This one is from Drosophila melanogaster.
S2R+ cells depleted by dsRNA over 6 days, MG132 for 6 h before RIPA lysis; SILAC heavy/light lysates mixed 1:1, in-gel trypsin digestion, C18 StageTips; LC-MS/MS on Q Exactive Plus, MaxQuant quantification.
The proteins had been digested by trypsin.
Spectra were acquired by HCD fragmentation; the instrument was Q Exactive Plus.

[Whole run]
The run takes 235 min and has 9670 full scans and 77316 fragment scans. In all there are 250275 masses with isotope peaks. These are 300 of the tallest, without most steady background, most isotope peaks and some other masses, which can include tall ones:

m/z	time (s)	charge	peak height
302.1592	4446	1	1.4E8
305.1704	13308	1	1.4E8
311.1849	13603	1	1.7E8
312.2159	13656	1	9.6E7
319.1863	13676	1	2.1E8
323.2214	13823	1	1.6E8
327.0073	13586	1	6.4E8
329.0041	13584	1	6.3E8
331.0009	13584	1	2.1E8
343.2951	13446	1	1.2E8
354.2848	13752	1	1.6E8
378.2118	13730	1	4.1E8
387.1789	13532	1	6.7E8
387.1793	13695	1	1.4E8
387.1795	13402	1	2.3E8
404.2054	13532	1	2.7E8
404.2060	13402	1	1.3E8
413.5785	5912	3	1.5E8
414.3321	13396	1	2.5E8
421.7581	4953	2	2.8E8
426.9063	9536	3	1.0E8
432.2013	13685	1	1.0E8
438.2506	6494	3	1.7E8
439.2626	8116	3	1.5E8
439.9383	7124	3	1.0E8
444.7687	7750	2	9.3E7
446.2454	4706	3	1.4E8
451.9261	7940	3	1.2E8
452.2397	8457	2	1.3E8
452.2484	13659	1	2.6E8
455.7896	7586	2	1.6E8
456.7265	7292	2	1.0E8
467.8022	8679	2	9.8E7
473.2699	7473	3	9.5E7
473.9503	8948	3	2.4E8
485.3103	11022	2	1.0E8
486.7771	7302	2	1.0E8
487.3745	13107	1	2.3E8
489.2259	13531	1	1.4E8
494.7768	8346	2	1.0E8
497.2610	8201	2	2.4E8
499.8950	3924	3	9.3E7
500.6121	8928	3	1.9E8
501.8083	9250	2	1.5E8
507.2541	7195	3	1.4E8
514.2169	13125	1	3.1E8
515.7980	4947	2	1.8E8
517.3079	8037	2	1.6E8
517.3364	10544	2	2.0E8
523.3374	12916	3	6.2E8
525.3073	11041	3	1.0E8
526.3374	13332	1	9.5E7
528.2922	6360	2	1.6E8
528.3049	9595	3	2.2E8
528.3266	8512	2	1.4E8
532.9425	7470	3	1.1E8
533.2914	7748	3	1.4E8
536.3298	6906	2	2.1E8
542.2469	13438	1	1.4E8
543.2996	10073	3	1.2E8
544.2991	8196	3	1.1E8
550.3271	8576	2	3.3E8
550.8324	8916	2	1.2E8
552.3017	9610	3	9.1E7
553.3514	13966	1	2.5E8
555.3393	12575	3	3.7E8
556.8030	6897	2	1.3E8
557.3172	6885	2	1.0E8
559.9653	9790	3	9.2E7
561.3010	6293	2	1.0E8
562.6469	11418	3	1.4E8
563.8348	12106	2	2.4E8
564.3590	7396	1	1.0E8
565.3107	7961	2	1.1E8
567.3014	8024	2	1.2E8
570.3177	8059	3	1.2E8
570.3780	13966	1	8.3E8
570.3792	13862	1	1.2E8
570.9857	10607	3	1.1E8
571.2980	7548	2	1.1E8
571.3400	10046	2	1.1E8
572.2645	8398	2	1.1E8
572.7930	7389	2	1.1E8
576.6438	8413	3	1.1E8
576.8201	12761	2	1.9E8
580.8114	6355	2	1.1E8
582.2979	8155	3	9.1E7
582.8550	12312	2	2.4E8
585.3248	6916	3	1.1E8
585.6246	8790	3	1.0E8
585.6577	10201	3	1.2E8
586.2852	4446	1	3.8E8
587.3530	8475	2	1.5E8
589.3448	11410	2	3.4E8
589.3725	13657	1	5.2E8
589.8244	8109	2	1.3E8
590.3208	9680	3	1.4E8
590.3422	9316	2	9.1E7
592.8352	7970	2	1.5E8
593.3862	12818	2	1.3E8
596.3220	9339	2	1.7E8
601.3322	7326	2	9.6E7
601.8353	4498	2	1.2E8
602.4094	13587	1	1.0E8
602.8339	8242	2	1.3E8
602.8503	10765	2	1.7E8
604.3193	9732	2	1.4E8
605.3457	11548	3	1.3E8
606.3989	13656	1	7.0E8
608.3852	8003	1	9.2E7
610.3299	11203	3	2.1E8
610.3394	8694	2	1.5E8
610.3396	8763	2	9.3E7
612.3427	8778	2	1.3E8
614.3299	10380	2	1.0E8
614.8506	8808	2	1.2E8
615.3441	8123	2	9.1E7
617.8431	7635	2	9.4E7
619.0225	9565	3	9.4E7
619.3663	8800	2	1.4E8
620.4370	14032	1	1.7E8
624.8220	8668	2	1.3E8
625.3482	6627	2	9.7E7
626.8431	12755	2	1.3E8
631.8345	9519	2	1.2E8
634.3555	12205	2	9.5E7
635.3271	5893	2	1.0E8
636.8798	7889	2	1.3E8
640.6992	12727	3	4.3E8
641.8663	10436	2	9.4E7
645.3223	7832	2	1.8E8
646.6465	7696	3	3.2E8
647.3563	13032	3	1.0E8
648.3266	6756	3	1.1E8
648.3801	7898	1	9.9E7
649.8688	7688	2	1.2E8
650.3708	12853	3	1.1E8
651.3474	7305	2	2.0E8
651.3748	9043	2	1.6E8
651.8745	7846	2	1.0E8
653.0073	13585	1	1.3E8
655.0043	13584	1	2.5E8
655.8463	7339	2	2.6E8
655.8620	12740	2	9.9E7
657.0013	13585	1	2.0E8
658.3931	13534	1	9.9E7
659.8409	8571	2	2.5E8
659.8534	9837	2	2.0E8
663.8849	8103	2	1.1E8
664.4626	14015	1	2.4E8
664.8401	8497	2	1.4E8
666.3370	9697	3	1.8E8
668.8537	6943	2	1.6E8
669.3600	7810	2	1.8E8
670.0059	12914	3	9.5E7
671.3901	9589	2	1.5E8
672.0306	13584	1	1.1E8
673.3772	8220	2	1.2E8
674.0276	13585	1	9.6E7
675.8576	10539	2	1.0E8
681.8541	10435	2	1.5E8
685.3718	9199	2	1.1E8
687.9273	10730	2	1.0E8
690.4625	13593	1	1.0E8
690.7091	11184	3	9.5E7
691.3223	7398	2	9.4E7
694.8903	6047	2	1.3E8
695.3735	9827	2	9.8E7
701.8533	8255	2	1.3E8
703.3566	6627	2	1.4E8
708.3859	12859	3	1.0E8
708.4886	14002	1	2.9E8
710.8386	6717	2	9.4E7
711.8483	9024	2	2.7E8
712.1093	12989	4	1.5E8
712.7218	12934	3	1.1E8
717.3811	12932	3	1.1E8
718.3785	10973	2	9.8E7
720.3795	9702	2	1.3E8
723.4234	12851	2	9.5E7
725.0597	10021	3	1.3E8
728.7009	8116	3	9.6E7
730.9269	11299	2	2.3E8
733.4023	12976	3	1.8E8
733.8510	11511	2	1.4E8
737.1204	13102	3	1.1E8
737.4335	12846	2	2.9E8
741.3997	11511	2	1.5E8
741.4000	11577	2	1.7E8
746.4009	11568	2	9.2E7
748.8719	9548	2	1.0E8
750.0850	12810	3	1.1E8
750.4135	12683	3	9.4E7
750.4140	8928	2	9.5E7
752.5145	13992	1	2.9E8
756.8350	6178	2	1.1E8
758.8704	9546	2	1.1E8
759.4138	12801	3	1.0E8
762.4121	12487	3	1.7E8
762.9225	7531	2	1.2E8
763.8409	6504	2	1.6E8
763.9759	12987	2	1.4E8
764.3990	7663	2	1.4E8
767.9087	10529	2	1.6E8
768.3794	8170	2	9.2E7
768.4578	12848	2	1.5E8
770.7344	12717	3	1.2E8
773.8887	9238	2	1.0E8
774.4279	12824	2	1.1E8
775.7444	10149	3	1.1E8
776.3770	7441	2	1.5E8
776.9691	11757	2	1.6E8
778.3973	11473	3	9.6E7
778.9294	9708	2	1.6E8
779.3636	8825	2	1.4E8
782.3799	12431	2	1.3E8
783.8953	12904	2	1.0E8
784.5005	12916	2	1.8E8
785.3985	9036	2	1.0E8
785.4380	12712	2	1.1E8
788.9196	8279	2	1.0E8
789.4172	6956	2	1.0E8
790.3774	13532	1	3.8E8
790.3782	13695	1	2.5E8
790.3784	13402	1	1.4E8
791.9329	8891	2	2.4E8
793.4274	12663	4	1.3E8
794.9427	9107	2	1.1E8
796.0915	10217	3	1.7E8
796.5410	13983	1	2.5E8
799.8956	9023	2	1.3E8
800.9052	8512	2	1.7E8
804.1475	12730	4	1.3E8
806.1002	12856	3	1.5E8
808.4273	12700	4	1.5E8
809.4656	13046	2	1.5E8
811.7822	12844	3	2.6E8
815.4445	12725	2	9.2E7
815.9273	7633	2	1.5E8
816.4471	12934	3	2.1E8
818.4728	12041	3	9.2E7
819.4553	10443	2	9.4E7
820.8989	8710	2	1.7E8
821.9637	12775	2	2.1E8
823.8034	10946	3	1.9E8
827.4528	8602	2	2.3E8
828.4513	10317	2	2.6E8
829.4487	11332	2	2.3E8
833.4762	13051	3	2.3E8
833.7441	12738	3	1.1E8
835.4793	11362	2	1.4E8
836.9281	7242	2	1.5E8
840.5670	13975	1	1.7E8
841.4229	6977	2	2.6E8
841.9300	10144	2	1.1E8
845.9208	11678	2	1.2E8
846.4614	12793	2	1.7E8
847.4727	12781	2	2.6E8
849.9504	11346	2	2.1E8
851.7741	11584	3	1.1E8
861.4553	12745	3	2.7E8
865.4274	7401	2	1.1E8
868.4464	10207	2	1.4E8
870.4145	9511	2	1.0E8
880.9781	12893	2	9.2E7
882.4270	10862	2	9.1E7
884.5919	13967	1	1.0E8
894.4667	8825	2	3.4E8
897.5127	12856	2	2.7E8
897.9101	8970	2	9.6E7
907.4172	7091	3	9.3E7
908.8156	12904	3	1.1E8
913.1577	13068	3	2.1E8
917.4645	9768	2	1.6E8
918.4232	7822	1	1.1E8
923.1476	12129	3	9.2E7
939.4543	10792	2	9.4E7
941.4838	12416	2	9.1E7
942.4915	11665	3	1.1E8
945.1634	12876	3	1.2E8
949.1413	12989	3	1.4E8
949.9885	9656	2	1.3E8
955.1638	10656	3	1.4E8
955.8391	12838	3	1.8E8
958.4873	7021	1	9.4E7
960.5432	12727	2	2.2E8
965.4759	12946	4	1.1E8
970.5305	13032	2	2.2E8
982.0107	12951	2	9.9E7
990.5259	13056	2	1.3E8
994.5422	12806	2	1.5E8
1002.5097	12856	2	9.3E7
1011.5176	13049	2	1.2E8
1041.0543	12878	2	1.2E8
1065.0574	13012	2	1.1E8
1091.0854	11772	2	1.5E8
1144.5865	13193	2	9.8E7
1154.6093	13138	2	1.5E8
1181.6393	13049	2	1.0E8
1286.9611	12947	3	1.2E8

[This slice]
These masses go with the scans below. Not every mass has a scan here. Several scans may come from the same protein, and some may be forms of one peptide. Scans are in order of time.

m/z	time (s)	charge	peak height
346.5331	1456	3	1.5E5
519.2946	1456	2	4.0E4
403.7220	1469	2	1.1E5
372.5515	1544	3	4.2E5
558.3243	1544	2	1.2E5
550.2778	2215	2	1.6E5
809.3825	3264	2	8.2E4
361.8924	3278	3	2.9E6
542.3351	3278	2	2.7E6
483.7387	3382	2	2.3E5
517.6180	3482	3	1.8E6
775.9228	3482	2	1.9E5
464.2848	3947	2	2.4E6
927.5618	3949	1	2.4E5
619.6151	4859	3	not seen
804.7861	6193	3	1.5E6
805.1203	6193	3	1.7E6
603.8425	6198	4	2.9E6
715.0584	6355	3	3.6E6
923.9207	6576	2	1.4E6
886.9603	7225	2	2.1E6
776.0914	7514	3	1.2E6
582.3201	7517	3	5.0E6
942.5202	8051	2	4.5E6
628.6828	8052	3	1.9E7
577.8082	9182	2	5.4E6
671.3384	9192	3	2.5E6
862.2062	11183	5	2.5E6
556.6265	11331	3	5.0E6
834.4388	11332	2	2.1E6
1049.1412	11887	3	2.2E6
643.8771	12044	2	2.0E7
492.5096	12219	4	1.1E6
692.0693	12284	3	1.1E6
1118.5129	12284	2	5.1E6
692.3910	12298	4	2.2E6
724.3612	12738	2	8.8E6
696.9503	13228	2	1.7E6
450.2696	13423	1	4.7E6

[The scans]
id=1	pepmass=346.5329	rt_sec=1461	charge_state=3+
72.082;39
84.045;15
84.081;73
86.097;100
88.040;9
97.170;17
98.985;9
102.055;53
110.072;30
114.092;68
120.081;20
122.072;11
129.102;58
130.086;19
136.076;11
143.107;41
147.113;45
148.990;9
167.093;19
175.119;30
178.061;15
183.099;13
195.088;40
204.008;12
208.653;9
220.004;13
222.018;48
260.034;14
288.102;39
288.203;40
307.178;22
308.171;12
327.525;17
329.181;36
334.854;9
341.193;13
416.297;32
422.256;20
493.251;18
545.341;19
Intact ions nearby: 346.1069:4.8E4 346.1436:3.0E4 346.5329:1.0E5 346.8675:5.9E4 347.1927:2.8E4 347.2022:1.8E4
Best match: GHLNAELRK
Match probability: 0.99
Protein: Rho GTPase activating protein at 18B, isoform C (RhoGAP18B, Q9VWL7)
Annotated peaks: 86.097 -> imm L/I, 84.081 -> imm K-NH3, 129.102 -> y1-H2O, 102.055 -> imm E, 147.113 -> y1, 195.088 -> b2, 416.297 -> y3, 110.072 -> imm H, 422.256 -> y7++, 130.086 -> y1-NH3, 545.341 -> y4, 167.093 -> a2, 493.251 -> b5, 327.525 -> y8+++, 84.045 -> imm E-H2O, 308.171 -> b3, 208.653 -> y3++

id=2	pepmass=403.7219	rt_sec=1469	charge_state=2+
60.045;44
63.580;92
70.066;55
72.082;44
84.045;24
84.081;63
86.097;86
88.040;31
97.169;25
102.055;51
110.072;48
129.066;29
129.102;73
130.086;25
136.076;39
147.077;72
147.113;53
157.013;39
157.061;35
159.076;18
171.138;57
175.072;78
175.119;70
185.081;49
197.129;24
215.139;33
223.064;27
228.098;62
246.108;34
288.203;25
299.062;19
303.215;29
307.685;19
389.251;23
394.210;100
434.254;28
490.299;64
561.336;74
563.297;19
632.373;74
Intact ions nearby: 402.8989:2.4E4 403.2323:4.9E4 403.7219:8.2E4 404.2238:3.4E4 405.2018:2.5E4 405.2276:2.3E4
Best match: SSAATLTR
Match probability: 0.99
Protein: Rho GTPase activating protein at 18B, isoform C (RhoGAP18B, Q9VWL7)
Annotated peaks: 86.097 -> imm L/I, 175.072 -> b2, 632.373 -> y6, 561.336 -> y5, 147.077 -> a2, 175.119 -> y1, 490.299 -> y4, 228.098 -> b3-H2O, 60.045 -> a1, 157.061 -> b2-H2O, 246.108 -> b3, 389.251 -> y3, 307.685 -> y6-H2O++

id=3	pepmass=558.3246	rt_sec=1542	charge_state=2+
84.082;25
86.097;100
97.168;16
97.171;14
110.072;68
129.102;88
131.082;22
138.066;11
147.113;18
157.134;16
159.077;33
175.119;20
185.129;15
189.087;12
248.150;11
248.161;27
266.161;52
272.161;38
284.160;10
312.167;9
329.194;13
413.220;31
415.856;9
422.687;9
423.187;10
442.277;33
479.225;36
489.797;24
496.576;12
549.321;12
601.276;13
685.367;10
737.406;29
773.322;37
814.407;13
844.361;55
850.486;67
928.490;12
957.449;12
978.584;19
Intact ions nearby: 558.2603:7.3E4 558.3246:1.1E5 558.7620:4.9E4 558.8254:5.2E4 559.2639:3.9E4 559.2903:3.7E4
Best match: HKLSTSTLTK
Match probability: 0.99
Protein: Rho GTPase activating protein at 18B, isoform C (RhoGAP18B, Q9VWL7)
Annotated peaks: 86.097 -> imm L/I, 129.102 -> y1-H2O, 110.072 -> imm H, 850.486 -> y8, 266.161 -> b2, 737.406 -> y7, 248.161 -> y2, 84.082 -> imm K-NH3, 489.797 -> y9++, 978.584 -> y9, 147.113 -> y1, 189.087 -> int. ST, 549.321 -> y5, 248.150 -> b2-H2O

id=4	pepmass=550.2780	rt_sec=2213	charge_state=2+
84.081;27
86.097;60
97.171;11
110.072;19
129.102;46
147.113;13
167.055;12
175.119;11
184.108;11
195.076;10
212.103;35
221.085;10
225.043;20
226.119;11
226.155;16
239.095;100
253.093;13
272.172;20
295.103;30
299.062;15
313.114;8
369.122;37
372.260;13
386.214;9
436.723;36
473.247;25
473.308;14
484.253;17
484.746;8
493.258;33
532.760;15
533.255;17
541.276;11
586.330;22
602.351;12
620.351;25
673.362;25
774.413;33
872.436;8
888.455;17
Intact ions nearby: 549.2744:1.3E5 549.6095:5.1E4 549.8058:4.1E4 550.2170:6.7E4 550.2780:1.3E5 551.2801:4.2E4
Best match: NPNTSLSNPR
Match probability: 0.99
Protein: Rho GTPase activating protein at 18B, isoform C (RhoGAP18B, Q9VWL7)
Annotated peaks: 86.097 -> imm L/I, 212.103 -> b2, 774.413 -> y7, 493.258 -> y9++, 473.247 -> y4, 673.362 -> y6, 586.330 -> y5, 272.172 -> y2, 888.455 -> y8, 484.253 -> y9-H2O++, 541.276 -> p-H2O++, 184.108 -> a2, 175.119 -> y1, 195.076 -> b2-NH3, 386.214 -> y3, 484.746 -> y9-NH3++

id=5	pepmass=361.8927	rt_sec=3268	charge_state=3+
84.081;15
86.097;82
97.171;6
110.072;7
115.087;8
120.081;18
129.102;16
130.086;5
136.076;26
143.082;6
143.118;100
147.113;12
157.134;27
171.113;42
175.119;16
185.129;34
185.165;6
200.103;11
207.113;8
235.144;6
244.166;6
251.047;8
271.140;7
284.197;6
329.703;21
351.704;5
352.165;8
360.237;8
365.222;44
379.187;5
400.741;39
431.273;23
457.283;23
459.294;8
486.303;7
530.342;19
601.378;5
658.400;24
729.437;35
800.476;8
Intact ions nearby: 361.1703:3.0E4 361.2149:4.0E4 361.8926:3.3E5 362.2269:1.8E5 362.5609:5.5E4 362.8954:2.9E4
Best match: AVLAAGAVAGKR
Match probability: 0.99
Protein: Rho GTPase activating protein at 18B, isoform C (RhoGAP18B, Q9VWL7)
Annotated peaks: 143.118 -> a2, 86.097 -> imm L/I, 365.222 -> y8++, 171.113 -> b2, 400.741 -> y9++, 729.437 -> y8, 185.129 -> int. LA, 157.134 -> int. LA-CO, 658.400 -> y7, 457.283 -> y10++, 431.273 -> y4, 329.703 -> y7++, 530.342 -> y5, 175.119 -> y1, 84.081 -> imm K-NH3, 200.103 -> int. AAG, 115.087 -> int. AA-CO, 800.476 -> y9, 360.237 -> y3, 271.140 -> int. AAGA, 284.197 -> b3, 143.082 -> int. AA, 601.378 -> y6

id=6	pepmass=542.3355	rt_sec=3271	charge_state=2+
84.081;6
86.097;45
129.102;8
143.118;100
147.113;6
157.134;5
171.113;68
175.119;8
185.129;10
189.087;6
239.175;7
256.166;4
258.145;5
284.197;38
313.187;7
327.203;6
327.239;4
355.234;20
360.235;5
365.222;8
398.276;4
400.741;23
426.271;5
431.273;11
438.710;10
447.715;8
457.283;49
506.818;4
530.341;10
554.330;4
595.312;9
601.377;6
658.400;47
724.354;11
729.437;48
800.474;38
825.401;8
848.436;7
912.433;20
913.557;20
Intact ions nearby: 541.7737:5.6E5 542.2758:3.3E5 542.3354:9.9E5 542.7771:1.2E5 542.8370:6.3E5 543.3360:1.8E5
The same neutral mass as scan 5, at another charge and at about the same time. Shared peaks include that scan's y5, y6, y7, y8, y8++, y9, y9++ and y10++.
Best match: AVLAAGAVAGKR
Match probability: 0.99
Protein: Rho GTPase activating protein at 18B, isoform C (RhoGAP18B, Q9VWL7)
Annotated peaks: 143.118 -> a2, 171.113 -> b2, 457.283 -> y10++, 729.437 -> y8, 658.400 -> y7, 86.097 -> imm L/I, 800.474 -> y9, 284.197 -> b3, 400.741 -> y9++, 913.557 -> y10, 355.234 -> b4, 431.273 -> y4, 185.129 -> int. LA, 530.341 -> y5, 365.222 -> y8++, 175.119 -> y1, 313.187 -> int. LAAG, 84.081 -> imm K-NH3, 601.377 -> y6, 157.134 -> int. LA-CO, 426.271 -> b5, 360.235 -> y3, 327.239 -> a4, 506.818 -> y11++, 398.276 -> a5, 256.166 -> int. LAA, 554.330 -> b7

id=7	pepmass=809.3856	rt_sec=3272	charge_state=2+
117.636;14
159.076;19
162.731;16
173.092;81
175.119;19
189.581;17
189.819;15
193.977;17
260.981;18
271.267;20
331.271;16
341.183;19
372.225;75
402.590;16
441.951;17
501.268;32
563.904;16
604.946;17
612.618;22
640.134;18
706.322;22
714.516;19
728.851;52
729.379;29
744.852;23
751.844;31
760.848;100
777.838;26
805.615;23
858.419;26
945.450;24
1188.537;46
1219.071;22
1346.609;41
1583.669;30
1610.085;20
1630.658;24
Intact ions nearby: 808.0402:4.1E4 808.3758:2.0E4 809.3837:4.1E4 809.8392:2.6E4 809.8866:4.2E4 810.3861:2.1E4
Best match: TAVSAENSEEVEPQK
Match probability: 0.99
Protein: Recombination repair protein 1 (Rrp1, P27864)
Annotated peaks: 173.092 -> b2, 372.225 -> y3, 1188.537 -> y10, 1346.609 -> y12, 501.268 -> y4, 729.379 -> y6, 858.419 -> y7, 945.450 -> y8, 341.183 -> b4-H2O

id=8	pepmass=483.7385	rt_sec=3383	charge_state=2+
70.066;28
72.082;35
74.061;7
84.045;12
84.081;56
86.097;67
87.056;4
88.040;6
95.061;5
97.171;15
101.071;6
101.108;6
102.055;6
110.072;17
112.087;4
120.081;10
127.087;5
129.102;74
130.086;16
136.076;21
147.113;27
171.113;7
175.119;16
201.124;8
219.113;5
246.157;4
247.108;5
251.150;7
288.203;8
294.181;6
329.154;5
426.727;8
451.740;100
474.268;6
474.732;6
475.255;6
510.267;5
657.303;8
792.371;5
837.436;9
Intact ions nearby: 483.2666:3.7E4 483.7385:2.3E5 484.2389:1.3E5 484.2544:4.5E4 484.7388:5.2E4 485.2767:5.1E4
Best match: unassigned

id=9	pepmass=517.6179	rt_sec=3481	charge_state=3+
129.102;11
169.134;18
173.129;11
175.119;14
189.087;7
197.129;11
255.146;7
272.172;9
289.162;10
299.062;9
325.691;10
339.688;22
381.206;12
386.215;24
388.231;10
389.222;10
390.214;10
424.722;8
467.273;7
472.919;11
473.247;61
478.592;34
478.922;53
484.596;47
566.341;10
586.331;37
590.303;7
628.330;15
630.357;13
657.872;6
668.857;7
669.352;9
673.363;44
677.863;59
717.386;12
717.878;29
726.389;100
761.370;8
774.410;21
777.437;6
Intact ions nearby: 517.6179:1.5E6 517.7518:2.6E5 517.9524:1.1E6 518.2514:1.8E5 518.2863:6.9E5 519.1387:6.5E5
Against scan 4, the neutral mass is about 451.29 Da heavier. Shared peaks include that scan's y1, y2, y3, y4, y5, y6 and y7.
Best match: VPVRNPNTSLSNPR
Match probability: 0.99
Protein: Rho GTPase activating protein at 18B, isoform C (RhoGAP18B, Q9VWL7)
Annotated peaks: 726.389 -> y13++, 473.247 -> y4, 677.863 -> y12++, 484.596 -> y13+++, 673.363 -> y6, 586.331 -> y5, 717.878 -> y13-NH3++, 386.215 -> y3, 774.410 -> y7, 169.134 -> a2, 628.330 -> y11++, 175.119 -> y1, 717.386 -> y13-H2O++, 197.129 -> b2, 389.222 -> b7++, 566.341 -> b5, 272.172 -> y2, 669.352 -> y12-NH3++, 255.146 -> y2-NH3, 189.087 -> int. TS, 668.857 -> y12-H2O++, 467.273 -> int. PVRN, 777.437 -> b7

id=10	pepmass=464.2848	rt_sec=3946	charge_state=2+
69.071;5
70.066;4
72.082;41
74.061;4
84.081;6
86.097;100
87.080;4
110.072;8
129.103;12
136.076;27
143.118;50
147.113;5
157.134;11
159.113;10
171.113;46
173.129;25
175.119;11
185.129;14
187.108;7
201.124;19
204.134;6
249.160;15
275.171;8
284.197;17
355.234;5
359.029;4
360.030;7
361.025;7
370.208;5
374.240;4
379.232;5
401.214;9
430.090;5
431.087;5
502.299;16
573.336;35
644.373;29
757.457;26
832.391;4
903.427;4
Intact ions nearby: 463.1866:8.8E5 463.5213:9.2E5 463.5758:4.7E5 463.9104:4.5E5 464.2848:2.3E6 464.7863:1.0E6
Compared with scan 5, this peptide measures about 156.10 Da lighter. Shared peaks include that scan's b2 and b3. Moved by the same mass: that scan's y3 to 204.134 (y2 here), y4 to 275.171 (y3 here), y5 to 374.240 (y4 here), y7 to 502.299 (y6 here), y8 to 573.336 (y7 here).
Best match: AVLAAGAVAGK
Match probability: 0.99
Protein: Rho GTPase activating protein at 18B, isoform C (RhoGAP18B, Q9VWL7)
Annotated peaks: 86.097 -> imm L/I, 143.118 -> a2, 171.113 -> b2, 72.082 -> imm V, 573.336 -> y7, 644.373 -> y8, 757.457 -> y9, 284.197 -> b3, 502.299 -> y6, 185.129 -> int. LA, 129.103 -> y1-H2O, 157.134 -> int. LA-CO, 275.171 -> y3, 187.108 -> y2-NH3, 204.134 -> y2, 84.081 -> imm K-NH3, 379.232 -> y9++, 355.234 -> b4, 147.113 -> y1, 374.240 -> y4

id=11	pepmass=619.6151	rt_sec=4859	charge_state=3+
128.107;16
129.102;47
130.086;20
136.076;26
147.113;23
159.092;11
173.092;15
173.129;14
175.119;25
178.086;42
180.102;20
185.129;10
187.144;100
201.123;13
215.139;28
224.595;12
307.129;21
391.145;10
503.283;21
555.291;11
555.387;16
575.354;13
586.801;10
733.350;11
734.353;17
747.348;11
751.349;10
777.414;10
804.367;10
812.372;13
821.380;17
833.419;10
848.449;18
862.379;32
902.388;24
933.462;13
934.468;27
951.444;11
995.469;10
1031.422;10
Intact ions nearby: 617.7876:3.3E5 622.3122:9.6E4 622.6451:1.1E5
Best match: no confident match

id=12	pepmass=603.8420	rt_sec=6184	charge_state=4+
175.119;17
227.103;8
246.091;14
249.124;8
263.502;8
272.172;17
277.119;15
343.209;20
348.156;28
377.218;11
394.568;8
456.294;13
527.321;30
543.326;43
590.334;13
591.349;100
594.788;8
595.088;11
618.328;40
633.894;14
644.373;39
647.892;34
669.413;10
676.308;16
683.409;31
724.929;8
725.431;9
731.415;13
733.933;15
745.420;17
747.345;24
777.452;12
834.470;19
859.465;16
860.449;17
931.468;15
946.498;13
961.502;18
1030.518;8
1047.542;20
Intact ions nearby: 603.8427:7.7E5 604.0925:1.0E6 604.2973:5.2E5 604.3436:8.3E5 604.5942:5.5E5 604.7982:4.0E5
Best match: IRRPAPPPPAQLATSNTTSLAPR
Match probability: 0.99
Protein: Rho GTPase activating protein at 18B, isoform C (RhoGAP18B, Q9VWL7)
Annotated peaks: 591.349 -> b11++, 543.326 -> y5, 644.373 -> y6, 647.892 -> b12++, 683.409 -> b13++, 527.321 -> b10++, 343.209 -> y3, 1047.542 -> y10, 834.470 -> b16++, 175.119 -> y1, 272.172 -> y2, 745.420 -> y7, 859.465 -> y8, 733.933 -> b14++, 946.498 -> y9, 590.334 -> b17+++, 456.294 -> y4, 777.452 -> b15++, 725.431 -> b14-H2O++ M+1, 394.568 -> b11+++, 263.502 -> b7+++, 1030.518 -> y10-NH3, 724.929 -> b14-H2O++

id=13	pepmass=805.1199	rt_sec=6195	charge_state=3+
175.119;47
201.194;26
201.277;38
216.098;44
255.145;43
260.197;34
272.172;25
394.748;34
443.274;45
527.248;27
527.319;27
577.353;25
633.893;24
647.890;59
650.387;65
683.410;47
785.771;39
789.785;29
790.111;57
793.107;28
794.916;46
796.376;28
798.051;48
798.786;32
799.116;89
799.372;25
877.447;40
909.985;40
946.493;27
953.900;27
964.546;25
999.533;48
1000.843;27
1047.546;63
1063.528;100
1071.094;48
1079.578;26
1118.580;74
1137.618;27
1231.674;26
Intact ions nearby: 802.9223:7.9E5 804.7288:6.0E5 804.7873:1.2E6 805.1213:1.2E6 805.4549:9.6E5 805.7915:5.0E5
Best match: IRRPAPPPPAQLATSNTTSLAPR at M+1
Match probability: 0.90
Protein: Rho GTPase activating protein at 18B, isoform C (RhoGAP18B, Q9VWL7)
Annotated peaks: 799.116 -> p-NH3+++, 1118.580 -> y11, 1047.546 -> y10, 647.890 -> b12++, 1071.094 -> b21++, 683.410 -> b13++, 175.119 -> y1, 443.274 -> b8++, 216.098 -> int. NT, 255.145 -> y2-NH3, 909.985 -> y18++, 394.748 -> b7++, 798.786 -> p-H2O+++, 527.319 -> b10++, 946.493 -> y9, 1231.674 -> y12, 577.353 -> b5-NH3, 272.172 -> y2

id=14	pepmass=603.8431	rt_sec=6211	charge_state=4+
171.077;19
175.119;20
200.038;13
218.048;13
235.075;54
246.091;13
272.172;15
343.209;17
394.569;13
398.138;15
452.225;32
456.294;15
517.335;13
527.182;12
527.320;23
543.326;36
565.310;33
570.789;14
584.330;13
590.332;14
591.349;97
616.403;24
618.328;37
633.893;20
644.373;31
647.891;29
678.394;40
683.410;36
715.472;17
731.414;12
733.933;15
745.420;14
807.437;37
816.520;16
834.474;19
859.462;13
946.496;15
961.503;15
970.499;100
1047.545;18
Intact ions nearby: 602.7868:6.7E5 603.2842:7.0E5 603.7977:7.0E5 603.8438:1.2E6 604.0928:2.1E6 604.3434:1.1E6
The same precursor as scan 12 and at about the same time. Recurring here: that scan's y3, y4, y5, y6, y7, y8, y9 and y10.
Best match: IRRPAPPPPAQLATSNTTSLAPR
Match probability: 0.99
Protein: Rho GTPase activating protein at 18B, isoform C (RhoGAP18B, Q9VWL7)
Annotated peaks: 591.349 -> b11++, 683.410 -> b13++, 543.326 -> y5, 644.373 -> y6, 647.891 -> b12++, 527.320 -> b10++, 175.119 -> y1, 834.474 -> b16++, 1047.545 -> y10, 343.209 -> y3, 946.496 -> y9, 272.172 -> y2, 456.294 -> y4, 733.933 -> b14++, 745.420 -> y7, 590.332 -> b17+++, 859.462 -> y8, 394.569 -> b11+++
Probable second peptide in the scan: SM(ox)YELIYNR (2+, m/z 602.79): 235.075 -> b2, 398.138 -> b3, 452.225 -> y3, 527.182 -> b4, 565.310 -> y4, 678.394 -> y5, 807.437 -> y6, 970.499 -> y7

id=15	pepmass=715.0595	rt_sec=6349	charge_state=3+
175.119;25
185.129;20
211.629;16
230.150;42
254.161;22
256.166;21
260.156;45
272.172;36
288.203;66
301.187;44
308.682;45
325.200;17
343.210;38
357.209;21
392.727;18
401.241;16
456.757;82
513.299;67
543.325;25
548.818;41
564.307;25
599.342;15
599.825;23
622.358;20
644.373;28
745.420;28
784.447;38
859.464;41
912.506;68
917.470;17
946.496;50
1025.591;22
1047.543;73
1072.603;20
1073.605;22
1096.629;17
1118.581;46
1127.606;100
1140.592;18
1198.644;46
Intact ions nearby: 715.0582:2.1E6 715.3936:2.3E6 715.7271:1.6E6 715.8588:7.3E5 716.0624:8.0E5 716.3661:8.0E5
Relative to scan 12, this peptide measures about 269.18 Da lighter. The peaks in common include scan 12's y2, y3, y5, y6, y7, y8, y9 and y10. Shifted by that mass, divided by the ion's charge: scan 12's b10++ to 392.727 (b8++ here), b11++ to 456.757 (b9++ here), b12++ to 513.299 (b10++ here), b13++ to 548.818 (b11++ here), b14++ to 599.342 (b12++ here).
Best match: RPAPPPPAQLATSNTTSLAPR
Match probability: 0.99
Protein: Rho GTPase activating protein at 18B, isoform C (RhoGAP18B, Q9VWL7)
Annotated peaks: 456.757 -> b9++, 1047.543 -> y10, 912.506 -> b9, 513.299 -> b10++, 946.496 -> y9, 1118.581 -> y11, 308.682 -> b6++, 260.156 -> b5++, 548.818 -> b11++, 859.464 -> y8, 784.447 -> b8, 343.210 -> y3, 272.172 -> y2, 644.373 -> y6, 745.420 -> y7, 175.119 -> y1, 543.325 -> y5, 1025.591 -> b10, 254.161 -> b2, 357.209 -> b7++, 185.129 -> int. LA, 392.727 -> b8++, 1096.629 -> b11, 325.200 -> b3, 211.629 -> b4++, 599.342 -> b12++

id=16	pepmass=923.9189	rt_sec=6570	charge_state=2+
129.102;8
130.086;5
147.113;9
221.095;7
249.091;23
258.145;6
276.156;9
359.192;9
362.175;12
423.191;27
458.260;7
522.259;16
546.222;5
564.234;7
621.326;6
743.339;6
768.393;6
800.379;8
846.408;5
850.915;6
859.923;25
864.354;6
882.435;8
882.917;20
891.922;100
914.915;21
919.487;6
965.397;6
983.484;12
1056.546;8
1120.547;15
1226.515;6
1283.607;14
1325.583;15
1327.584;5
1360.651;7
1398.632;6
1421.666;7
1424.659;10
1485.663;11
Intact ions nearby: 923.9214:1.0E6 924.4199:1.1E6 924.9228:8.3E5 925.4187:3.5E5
Best match: unassigned

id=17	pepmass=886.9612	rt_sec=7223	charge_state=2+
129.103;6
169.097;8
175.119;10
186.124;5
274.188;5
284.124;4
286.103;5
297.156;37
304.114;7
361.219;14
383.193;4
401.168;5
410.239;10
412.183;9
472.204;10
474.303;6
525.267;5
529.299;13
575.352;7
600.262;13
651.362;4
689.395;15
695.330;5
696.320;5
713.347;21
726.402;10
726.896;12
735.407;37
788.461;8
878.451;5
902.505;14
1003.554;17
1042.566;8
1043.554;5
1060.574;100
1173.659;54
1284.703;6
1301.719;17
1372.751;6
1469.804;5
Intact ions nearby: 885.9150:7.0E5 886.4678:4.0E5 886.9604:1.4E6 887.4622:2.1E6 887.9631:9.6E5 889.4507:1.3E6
Best match: STDPAQLGTNVNTLSVR
Match probability: 0.99
Protein: Protein telomere ends associated (tea, E1JH25)
Annotated peaks: 1060.574 -> y10, 1173.659 -> y11, 297.156 -> int. PAQ, 735.407 -> y14++, 713.347 -> b7, 1301.719 -> y12, 1003.554 -> y9, 689.395 -> y6, 361.219 -> y3, 902.505 -> y8, 600.262 -> b6, 726.896 -> y14-NH3++, 175.119 -> y1, 726.402 -> y14-H2O++, 410.239 -> int. PAQL, 472.204 -> b5, 412.183 -> int. DPAQ, 788.461 -> y7, 1042.566 -> y10-H2O, 169.097 -> int. PA, 575.352 -> y5, 304.114 -> b3, 474.303 -> y4, 1372.751 -> y13, 1043.554 -> y10-NH3, 401.168 -> b4, 878.451 -> p-NH3++, 274.188 -> y2, 696.320 -> b7-NH3, 286.103 -> b3-H2O, 695.330 -> b7-H2O, 1469.804 -> y14, 651.362 -> y12++, 284.124 -> int. DPA

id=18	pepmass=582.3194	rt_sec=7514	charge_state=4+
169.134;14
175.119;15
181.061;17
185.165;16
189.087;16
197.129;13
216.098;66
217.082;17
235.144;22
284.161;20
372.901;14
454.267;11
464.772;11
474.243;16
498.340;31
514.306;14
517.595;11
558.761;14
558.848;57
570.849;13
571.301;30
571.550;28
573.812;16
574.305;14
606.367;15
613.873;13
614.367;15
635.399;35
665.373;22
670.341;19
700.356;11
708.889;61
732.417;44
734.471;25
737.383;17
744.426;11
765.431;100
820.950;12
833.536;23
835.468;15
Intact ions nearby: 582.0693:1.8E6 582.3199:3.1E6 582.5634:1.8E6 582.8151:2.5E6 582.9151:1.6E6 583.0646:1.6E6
Best match: DTPKDLPADQQPSVVVHPILR at M+1
Match probability: 0.90
Protein: Rho GTPase activating protein at 18B, isoform C (RhoGAP18B, Q9VWL7)
Annotated peaks: 558.848 -> y10++, 635.399 -> y5, 498.340 -> y4, 734.471 -> y6, 833.536 -> y7, 284.161 -> int. PSV, 670.341 -> b6, 217.082 -> b2, 189.087 -> a2, 614.367 -> y11-NH3++, 175.119 -> y1, 372.901 -> y10+++, 613.873 -> y11-H2O++, 454.267 -> int. PKDL, 744.426 -> y13++

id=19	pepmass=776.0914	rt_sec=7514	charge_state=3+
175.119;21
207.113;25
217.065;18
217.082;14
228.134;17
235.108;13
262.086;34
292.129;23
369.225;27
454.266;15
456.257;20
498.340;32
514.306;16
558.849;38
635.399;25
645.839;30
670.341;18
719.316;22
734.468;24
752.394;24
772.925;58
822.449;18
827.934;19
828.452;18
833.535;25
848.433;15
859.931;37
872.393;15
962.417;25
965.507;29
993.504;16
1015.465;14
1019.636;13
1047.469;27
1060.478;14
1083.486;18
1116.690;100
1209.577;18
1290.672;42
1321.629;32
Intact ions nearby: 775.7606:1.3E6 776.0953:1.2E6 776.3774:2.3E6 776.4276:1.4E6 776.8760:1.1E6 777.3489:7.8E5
Best match: DTPKDLPADQQPSVVVHPILR at M+1
Match probability: 0.90
Protein: Rho GTPase activating protein at 18B, isoform C (RhoGAP18B, Q9VWL7)
Annotated peaks: 1116.690 -> y10, 558.849 -> y10++, 498.340 -> y4, 635.399 -> y5, 833.535 -> y7, 734.468 -> y6, 175.119 -> y1, 1209.577 -> b11, 670.341 -> b6, 454.266 -> int. PKDL, 217.082 -> b2, 1019.636 -> y9

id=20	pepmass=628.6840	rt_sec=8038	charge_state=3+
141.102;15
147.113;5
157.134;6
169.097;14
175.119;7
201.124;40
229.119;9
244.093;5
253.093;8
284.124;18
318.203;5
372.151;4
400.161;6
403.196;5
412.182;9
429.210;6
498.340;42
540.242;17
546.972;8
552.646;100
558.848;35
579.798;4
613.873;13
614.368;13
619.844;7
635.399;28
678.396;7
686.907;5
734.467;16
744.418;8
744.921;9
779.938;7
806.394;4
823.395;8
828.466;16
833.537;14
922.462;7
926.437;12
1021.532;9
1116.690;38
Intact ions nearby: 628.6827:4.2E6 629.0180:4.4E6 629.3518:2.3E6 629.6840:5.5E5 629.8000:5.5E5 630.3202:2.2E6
Best match: DLPADQQPSVVVHPILR
Match probability: 0.99
Protein: Rho GTPase activating protein at 18B, isoform C (RhoGAP18B, Q9VWL7)
Annotated peaks: 552.646 -> y15+++, 498.340 -> y4, 201.124 -> a2, 1116.690 -> y10, 558.848 -> y10++, 635.399 -> y5, 284.124 -> int. PAD, 540.242 -> int. PADQQ, 734.467 -> y6, 828.466 -> y15++, 141.102 -> int. PA-CO, 833.537 -> y7, 169.097 -> int. PA, 614.368 -> y11-NH3++, 613.873 -> y11-H2O++, 412.182 -> int. PADQ, 229.119 -> b2, 744.921 -> y13++ M+1, 744.418 -> y13++, 175.119 -> y1, 678.396 -> y12-NH3++, 779.938 -> y14++, 244.093 -> int. DQ, 318.203 -> y5++, 686.907 -> y12++, 372.151 -> int. DQQ

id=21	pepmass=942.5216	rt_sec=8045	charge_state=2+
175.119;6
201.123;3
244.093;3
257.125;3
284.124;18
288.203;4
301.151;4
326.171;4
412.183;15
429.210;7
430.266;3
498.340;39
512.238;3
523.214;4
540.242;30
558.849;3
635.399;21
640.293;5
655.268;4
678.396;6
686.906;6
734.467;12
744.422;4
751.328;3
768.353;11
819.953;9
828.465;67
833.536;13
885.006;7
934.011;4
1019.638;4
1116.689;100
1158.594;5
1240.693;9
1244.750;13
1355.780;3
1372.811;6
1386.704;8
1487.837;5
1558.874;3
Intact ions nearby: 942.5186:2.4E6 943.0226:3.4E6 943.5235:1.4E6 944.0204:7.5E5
Same neutral mass as scan 20, in a different charge state and at about the same time. Recurring here: scan 20's y5, y6, y7, y10, y10++, y12++, y13++ and y15++.
Best match: DLPADQQPSVVVHPILR
Match probability: 0.99
Protein: Rho GTPase activating protein at 18B, isoform C (RhoGAP18B, Q9VWL7)
Annotated peaks: 1116.689 -> y10, 828.465 -> y15++, 498.340 -> y4, 540.242 -> int. PADQQ, 635.399 -> y5, 284.124 -> int. PAD, 412.183 -> int. PADQ, 833.536 -> y7, 1244.750 -> y11, 734.467 -> y6, 768.353 -> b7, 819.953 -> y15-NH3++, 1386.704 -> b13, 885.006 -> y16++, 175.119 -> y1, 678.396 -> y12-NH3++, 686.906 -> y12++, 1372.811 -> y12, 1487.837 -> y13, 640.293 -> b6, 934.011 -> p-NH3++, 1019.638 -> y9, 326.171 -> b3, 288.203 -> y2, 744.422 -> y13++, 512.238 -> b5, 201.123 -> a2, 1558.874 -> y14, 558.849 -> y10++, 751.328 -> b7-NH3, 257.125 -> int. QQ, 244.093 -> int. DQ, 1355.780 -> y12-NH3

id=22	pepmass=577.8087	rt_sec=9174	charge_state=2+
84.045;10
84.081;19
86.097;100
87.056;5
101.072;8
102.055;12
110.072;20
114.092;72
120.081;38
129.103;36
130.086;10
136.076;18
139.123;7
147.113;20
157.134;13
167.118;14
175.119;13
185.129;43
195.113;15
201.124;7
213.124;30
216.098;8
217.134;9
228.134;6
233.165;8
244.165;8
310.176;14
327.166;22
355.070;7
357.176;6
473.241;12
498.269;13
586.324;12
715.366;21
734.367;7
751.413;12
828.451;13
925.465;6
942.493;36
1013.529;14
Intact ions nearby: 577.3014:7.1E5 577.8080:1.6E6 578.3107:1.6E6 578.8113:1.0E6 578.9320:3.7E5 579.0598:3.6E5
Best match: no peptide assigned

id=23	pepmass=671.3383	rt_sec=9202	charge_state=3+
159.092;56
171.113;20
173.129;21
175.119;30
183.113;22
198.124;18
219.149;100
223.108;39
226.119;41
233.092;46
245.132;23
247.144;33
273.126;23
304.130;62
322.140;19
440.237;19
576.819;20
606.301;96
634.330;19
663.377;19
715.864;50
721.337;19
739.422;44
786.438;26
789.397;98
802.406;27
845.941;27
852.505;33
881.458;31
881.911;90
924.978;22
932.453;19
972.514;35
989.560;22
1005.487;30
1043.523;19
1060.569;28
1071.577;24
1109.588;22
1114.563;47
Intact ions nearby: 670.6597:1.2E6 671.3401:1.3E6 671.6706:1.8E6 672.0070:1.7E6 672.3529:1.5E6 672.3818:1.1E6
Best match: YSAIFYDYHLSLVHQR
Match probability: 0.99
Protein: Rho GTPase activating protein at 18B, isoform C (RhoGAP18B, Q9VWL7)
Annotated peaks: 789.397 -> y12++, 304.130 -> b3-H2O, 715.864 -> y11++, 233.092 -> b2-H2O, 739.422 -> y6, 223.108 -> a2, 852.505 -> y7, 881.458 -> y14++, 175.119 -> y1, 845.941 -> y13++, 924.978 -> y15++, 989.560 -> y8, 576.819 -> y9++, 634.330 -> y10++, 322.140 -> b3, 440.237 -> y3

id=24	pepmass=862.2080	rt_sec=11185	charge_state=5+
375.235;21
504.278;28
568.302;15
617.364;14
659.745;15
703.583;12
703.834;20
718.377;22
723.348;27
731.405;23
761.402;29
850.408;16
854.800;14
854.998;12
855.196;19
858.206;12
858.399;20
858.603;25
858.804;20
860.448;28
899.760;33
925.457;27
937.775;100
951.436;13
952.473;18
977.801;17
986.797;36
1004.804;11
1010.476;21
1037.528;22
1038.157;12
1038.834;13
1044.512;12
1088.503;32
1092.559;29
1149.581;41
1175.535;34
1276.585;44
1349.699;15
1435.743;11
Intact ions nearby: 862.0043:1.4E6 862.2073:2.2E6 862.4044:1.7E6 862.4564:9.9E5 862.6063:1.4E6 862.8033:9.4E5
Best match: no confident match

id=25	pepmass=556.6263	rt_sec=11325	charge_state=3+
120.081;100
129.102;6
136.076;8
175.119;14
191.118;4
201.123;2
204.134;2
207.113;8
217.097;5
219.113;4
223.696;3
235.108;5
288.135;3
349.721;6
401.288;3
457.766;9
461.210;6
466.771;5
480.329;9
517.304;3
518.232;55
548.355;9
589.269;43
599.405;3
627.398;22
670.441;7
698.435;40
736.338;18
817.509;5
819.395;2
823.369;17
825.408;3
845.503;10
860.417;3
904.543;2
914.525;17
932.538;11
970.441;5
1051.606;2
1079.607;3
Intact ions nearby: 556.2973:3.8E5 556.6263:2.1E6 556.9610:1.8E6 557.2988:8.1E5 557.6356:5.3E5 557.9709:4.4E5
Best match: RLPLFAFSFAGGNDR
Match probability: 0.99
Protein: Rho GTPase activating protein at 18B, isoform C (RhoGAP18B, Q9VWL7)
Annotated peaks: 120.081 -> imm F, 518.232 -> y5, 589.269 -> y6, 698.435 -> b6, 627.398 -> b5, 736.338 -> y7, 823.369 -> y8, 914.525 -> b8-H2O, 175.119 -> y1, 932.538 -> b8, 845.503 -> b7, 480.329 -> b4, 457.766 -> b8-H2O++, 207.113 -> int. FS-CO, 670.441 -> a6, 349.721 -> b6++, 461.210 -> y4, 466.771 -> b8++, 235.108 -> int. FS, 817.509 -> a7, 217.097 -> int. FS-H2O, 970.441 -> y9, 191.118 -> int. FA-CO, 219.113 -> int. FA, 599.405 -> a5, 1079.607 -> b9, 904.543 -> a8, 1051.606 -> a9

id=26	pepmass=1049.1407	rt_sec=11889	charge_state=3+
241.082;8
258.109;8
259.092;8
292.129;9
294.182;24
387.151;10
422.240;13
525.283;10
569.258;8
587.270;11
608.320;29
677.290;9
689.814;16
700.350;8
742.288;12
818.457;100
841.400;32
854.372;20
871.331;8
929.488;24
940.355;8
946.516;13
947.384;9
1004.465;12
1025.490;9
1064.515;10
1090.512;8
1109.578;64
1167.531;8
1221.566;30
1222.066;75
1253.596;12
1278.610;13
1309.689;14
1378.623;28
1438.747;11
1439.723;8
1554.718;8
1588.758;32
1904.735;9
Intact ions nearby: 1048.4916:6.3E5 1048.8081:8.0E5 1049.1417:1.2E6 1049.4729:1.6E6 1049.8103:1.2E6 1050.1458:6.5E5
Best match: GNSFAAENSSPEEQEEESIYQPIWQFK at M+1
Match probability: 0.90
Protein: Rho GTPase activating protein at 18B, isoform C (RhoGAP18B, Q9VWL7)
Annotated peaks: 818.457 -> y6, 1109.578 -> y8, 608.320 -> y4, 294.182 -> y2, 929.488 -> y7-NH3, 1309.689 -> y10, 422.240 -> y3, 946.516 -> y7, 742.288 -> int. PEEQEE, 1438.747 -> y11, 387.151 -> int. EEQ, 525.283 -> int. QPIW, 292.129 -> int. YQ, 1904.735 -> b18-H2O, 947.384 -> b10-H2O, 677.290 -> b7, 241.082 -> int. EE-H2O, 259.092 -> int. EE, 258.109 -> int. EQ, 1090.512 -> y17++

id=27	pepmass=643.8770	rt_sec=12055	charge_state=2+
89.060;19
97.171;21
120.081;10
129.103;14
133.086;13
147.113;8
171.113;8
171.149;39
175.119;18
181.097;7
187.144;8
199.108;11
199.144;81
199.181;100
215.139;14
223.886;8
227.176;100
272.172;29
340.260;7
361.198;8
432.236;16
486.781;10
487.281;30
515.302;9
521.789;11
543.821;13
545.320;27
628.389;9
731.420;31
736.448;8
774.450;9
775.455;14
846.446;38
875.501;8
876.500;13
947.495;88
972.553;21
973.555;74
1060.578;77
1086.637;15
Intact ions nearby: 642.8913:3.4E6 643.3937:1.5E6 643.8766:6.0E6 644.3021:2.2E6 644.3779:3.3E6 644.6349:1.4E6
Best match: LLLTDSVLAWR
Match probability: 0.99
Protein: Rho GTPase activating protein at 18B, isoform C (RhoGAP18B, Q9VWL7)
Annotated peaks: 199.181 -> a2, 227.176 -> b2, 947.495 -> y8, 1060.578 -> y9, 846.446 -> y7, 731.420 -> y6, 545.320 -> y4, 175.119 -> y1, 432.236 -> y3, 215.139 -> int. LT, 521.789 -> y9-H2O++, 361.198 -> y2, 187.144 -> int. LT-CO, 340.260 -> b3

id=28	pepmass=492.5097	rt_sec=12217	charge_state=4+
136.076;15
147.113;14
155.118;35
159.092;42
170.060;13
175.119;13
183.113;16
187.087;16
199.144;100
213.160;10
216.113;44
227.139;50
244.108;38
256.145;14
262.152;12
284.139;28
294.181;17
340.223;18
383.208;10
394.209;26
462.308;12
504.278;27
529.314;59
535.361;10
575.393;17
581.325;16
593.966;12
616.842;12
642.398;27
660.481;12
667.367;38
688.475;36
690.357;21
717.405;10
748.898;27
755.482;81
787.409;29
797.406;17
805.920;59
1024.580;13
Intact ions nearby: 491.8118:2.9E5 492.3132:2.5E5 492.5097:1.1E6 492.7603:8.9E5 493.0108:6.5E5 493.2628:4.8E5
Best match: IGWNYTAHNFLDKLFK
Match probability: 0.99
Protein: Protein telomere ends associated (tea, E1JH25)
Annotated peaks: 805.920 -> y13++, 159.092 -> imm W, 667.367 -> y11++, 504.278 -> y8-NH3++, 748.898 -> y12++, 294.181 -> y2, 797.406 -> y13-NH3++, 581.325 -> y9++, 136.076 -> imm Y, 147.113 -> y1, 1024.580 -> y8, 616.842 -> y10++, 535.361 -> y4

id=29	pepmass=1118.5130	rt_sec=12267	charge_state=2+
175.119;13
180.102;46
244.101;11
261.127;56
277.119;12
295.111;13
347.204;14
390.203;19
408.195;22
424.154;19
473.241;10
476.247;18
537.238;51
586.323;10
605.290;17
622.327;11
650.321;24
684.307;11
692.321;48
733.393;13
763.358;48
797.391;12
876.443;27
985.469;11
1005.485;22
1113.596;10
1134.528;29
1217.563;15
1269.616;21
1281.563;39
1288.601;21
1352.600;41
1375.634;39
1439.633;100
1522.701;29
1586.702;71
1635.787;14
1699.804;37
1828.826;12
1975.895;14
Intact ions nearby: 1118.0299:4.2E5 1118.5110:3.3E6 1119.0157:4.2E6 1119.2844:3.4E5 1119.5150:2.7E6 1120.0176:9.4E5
Best match: unknown

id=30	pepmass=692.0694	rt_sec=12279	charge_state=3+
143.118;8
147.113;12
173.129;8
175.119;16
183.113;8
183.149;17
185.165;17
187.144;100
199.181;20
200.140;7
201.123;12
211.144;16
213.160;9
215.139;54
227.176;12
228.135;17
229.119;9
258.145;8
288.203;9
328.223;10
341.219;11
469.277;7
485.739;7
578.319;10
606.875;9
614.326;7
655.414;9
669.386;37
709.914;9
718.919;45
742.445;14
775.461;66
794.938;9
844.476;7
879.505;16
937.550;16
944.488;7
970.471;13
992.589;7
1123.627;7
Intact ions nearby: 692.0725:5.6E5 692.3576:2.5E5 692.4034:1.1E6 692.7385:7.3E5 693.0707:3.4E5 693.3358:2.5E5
Best match: unidentified

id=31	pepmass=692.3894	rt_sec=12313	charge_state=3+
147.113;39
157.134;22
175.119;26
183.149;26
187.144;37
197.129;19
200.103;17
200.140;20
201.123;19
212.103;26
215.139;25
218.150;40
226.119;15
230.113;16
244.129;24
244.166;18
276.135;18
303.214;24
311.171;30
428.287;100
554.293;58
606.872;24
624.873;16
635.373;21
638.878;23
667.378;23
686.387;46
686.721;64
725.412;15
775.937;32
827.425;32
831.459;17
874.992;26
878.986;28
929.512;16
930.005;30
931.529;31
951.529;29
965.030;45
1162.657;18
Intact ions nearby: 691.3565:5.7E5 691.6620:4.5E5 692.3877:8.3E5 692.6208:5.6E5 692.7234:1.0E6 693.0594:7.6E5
Best match: no reliable match

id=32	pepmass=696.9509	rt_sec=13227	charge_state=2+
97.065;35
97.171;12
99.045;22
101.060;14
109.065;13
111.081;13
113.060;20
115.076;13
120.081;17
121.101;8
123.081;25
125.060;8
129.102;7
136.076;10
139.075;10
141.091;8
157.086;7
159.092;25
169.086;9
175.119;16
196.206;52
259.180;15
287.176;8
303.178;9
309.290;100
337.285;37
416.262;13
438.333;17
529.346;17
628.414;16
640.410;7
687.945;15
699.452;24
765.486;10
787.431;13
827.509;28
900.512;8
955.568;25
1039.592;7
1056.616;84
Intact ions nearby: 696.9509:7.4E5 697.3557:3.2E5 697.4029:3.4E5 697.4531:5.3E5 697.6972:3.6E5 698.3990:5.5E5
Best match: not identified

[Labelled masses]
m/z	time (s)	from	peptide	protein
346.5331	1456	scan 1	GHLNAELRK	RhoGAP18B
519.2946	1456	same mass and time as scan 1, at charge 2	GHLNAELRK	RhoGAP18B
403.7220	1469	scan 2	SSAATLTR	RhoGAP18B
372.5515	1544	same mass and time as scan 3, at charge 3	HKLSTSTLTK	RhoGAP18B
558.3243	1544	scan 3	HKLSTSTLTK	RhoGAP18B
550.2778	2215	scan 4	NPNTSLSNPR	RhoGAP18B
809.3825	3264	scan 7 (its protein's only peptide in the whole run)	TAVSAENSEEVEPQK	Rrp1 (rests on one peptide)
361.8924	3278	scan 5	AVLAAGAVAGKR	RhoGAP18B
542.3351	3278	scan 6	AVLAAGAVAGKR	RhoGAP18B
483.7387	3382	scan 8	unknown	-
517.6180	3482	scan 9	VPVRNPNTSLSNPR	RhoGAP18B
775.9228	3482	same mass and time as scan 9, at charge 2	VPVRNPNTSLSNPR	RhoGAP18B
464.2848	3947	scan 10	AVLAAGAVAGK	RhoGAP18B
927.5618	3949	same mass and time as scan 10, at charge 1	AVLAAGAVAGK	RhoGAP18B
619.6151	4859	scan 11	unknown	-
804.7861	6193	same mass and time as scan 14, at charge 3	IRRPAPPPPAQLATSNTTSLAPR	RhoGAP18B
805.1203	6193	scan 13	IRRPAPPPPAQLATSNTTSLAPR at M+1	RhoGAP18B
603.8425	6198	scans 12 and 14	IRRPAPPPPAQLATSNTTSLAPR	RhoGAP18B
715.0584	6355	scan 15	RPAPPPPAQLATSNTTSLAPR	RhoGAP18B
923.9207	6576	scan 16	unknown	-
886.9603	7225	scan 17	STDPAQLGTNVNTLSVR	tea
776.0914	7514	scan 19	DTPKDLPADQQPSVVVHPILR at M+1	RhoGAP18B
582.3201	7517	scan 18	DTPKDLPADQQPSVVVHPILR at M+1	RhoGAP18B
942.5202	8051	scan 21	DLPADQQPSVVVHPILR	RhoGAP18B
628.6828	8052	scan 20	DLPADQQPSVVVHPILR	RhoGAP18B
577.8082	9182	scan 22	unknown	-
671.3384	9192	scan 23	YSAIFYDYHLSLVHQR	RhoGAP18B
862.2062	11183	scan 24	unknown	-
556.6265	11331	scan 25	RLPLFAFSFAGGNDR	RhoGAP18B
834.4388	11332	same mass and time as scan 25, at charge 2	RLPLFAFSFAGGNDR	RhoGAP18B
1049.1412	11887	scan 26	GNSFAAENSSPEEQEEESIYQPIWQFK at M+1	RhoGAP18B
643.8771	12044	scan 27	LLLTDSVLAWR	RhoGAP18B
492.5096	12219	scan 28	IGWNYTAHNFLDKLFK	tea
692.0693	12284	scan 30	unknown	-
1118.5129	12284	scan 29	unknown	-
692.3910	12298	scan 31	unknown	-
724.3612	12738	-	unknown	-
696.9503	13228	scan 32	unknown	-
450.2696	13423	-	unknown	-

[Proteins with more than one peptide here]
- Scans 1, 2, 3, 4, 5, 6, 9, 10, 12, 13, 14, 15, 18, 19, 20, 21, 23, 25, 26 and 27: 15 peptides of Rho GTPase activating protein at 18B, isoform C (RhoGAP18B, Q9VWL7). These scans cover residues 31-39, 155-162, 478-492, 655-668, 687-713, 780-789, 860-880, 894-909, 914-936, 971-982 and 1000-1010 of its 1317 residues.
- Scans 17 and 28: 2 peptides of Protein telomere ends associated (tea, E1JH25). These scans cover residues 1015-1030 and 1553-1569 of its 1876 residues.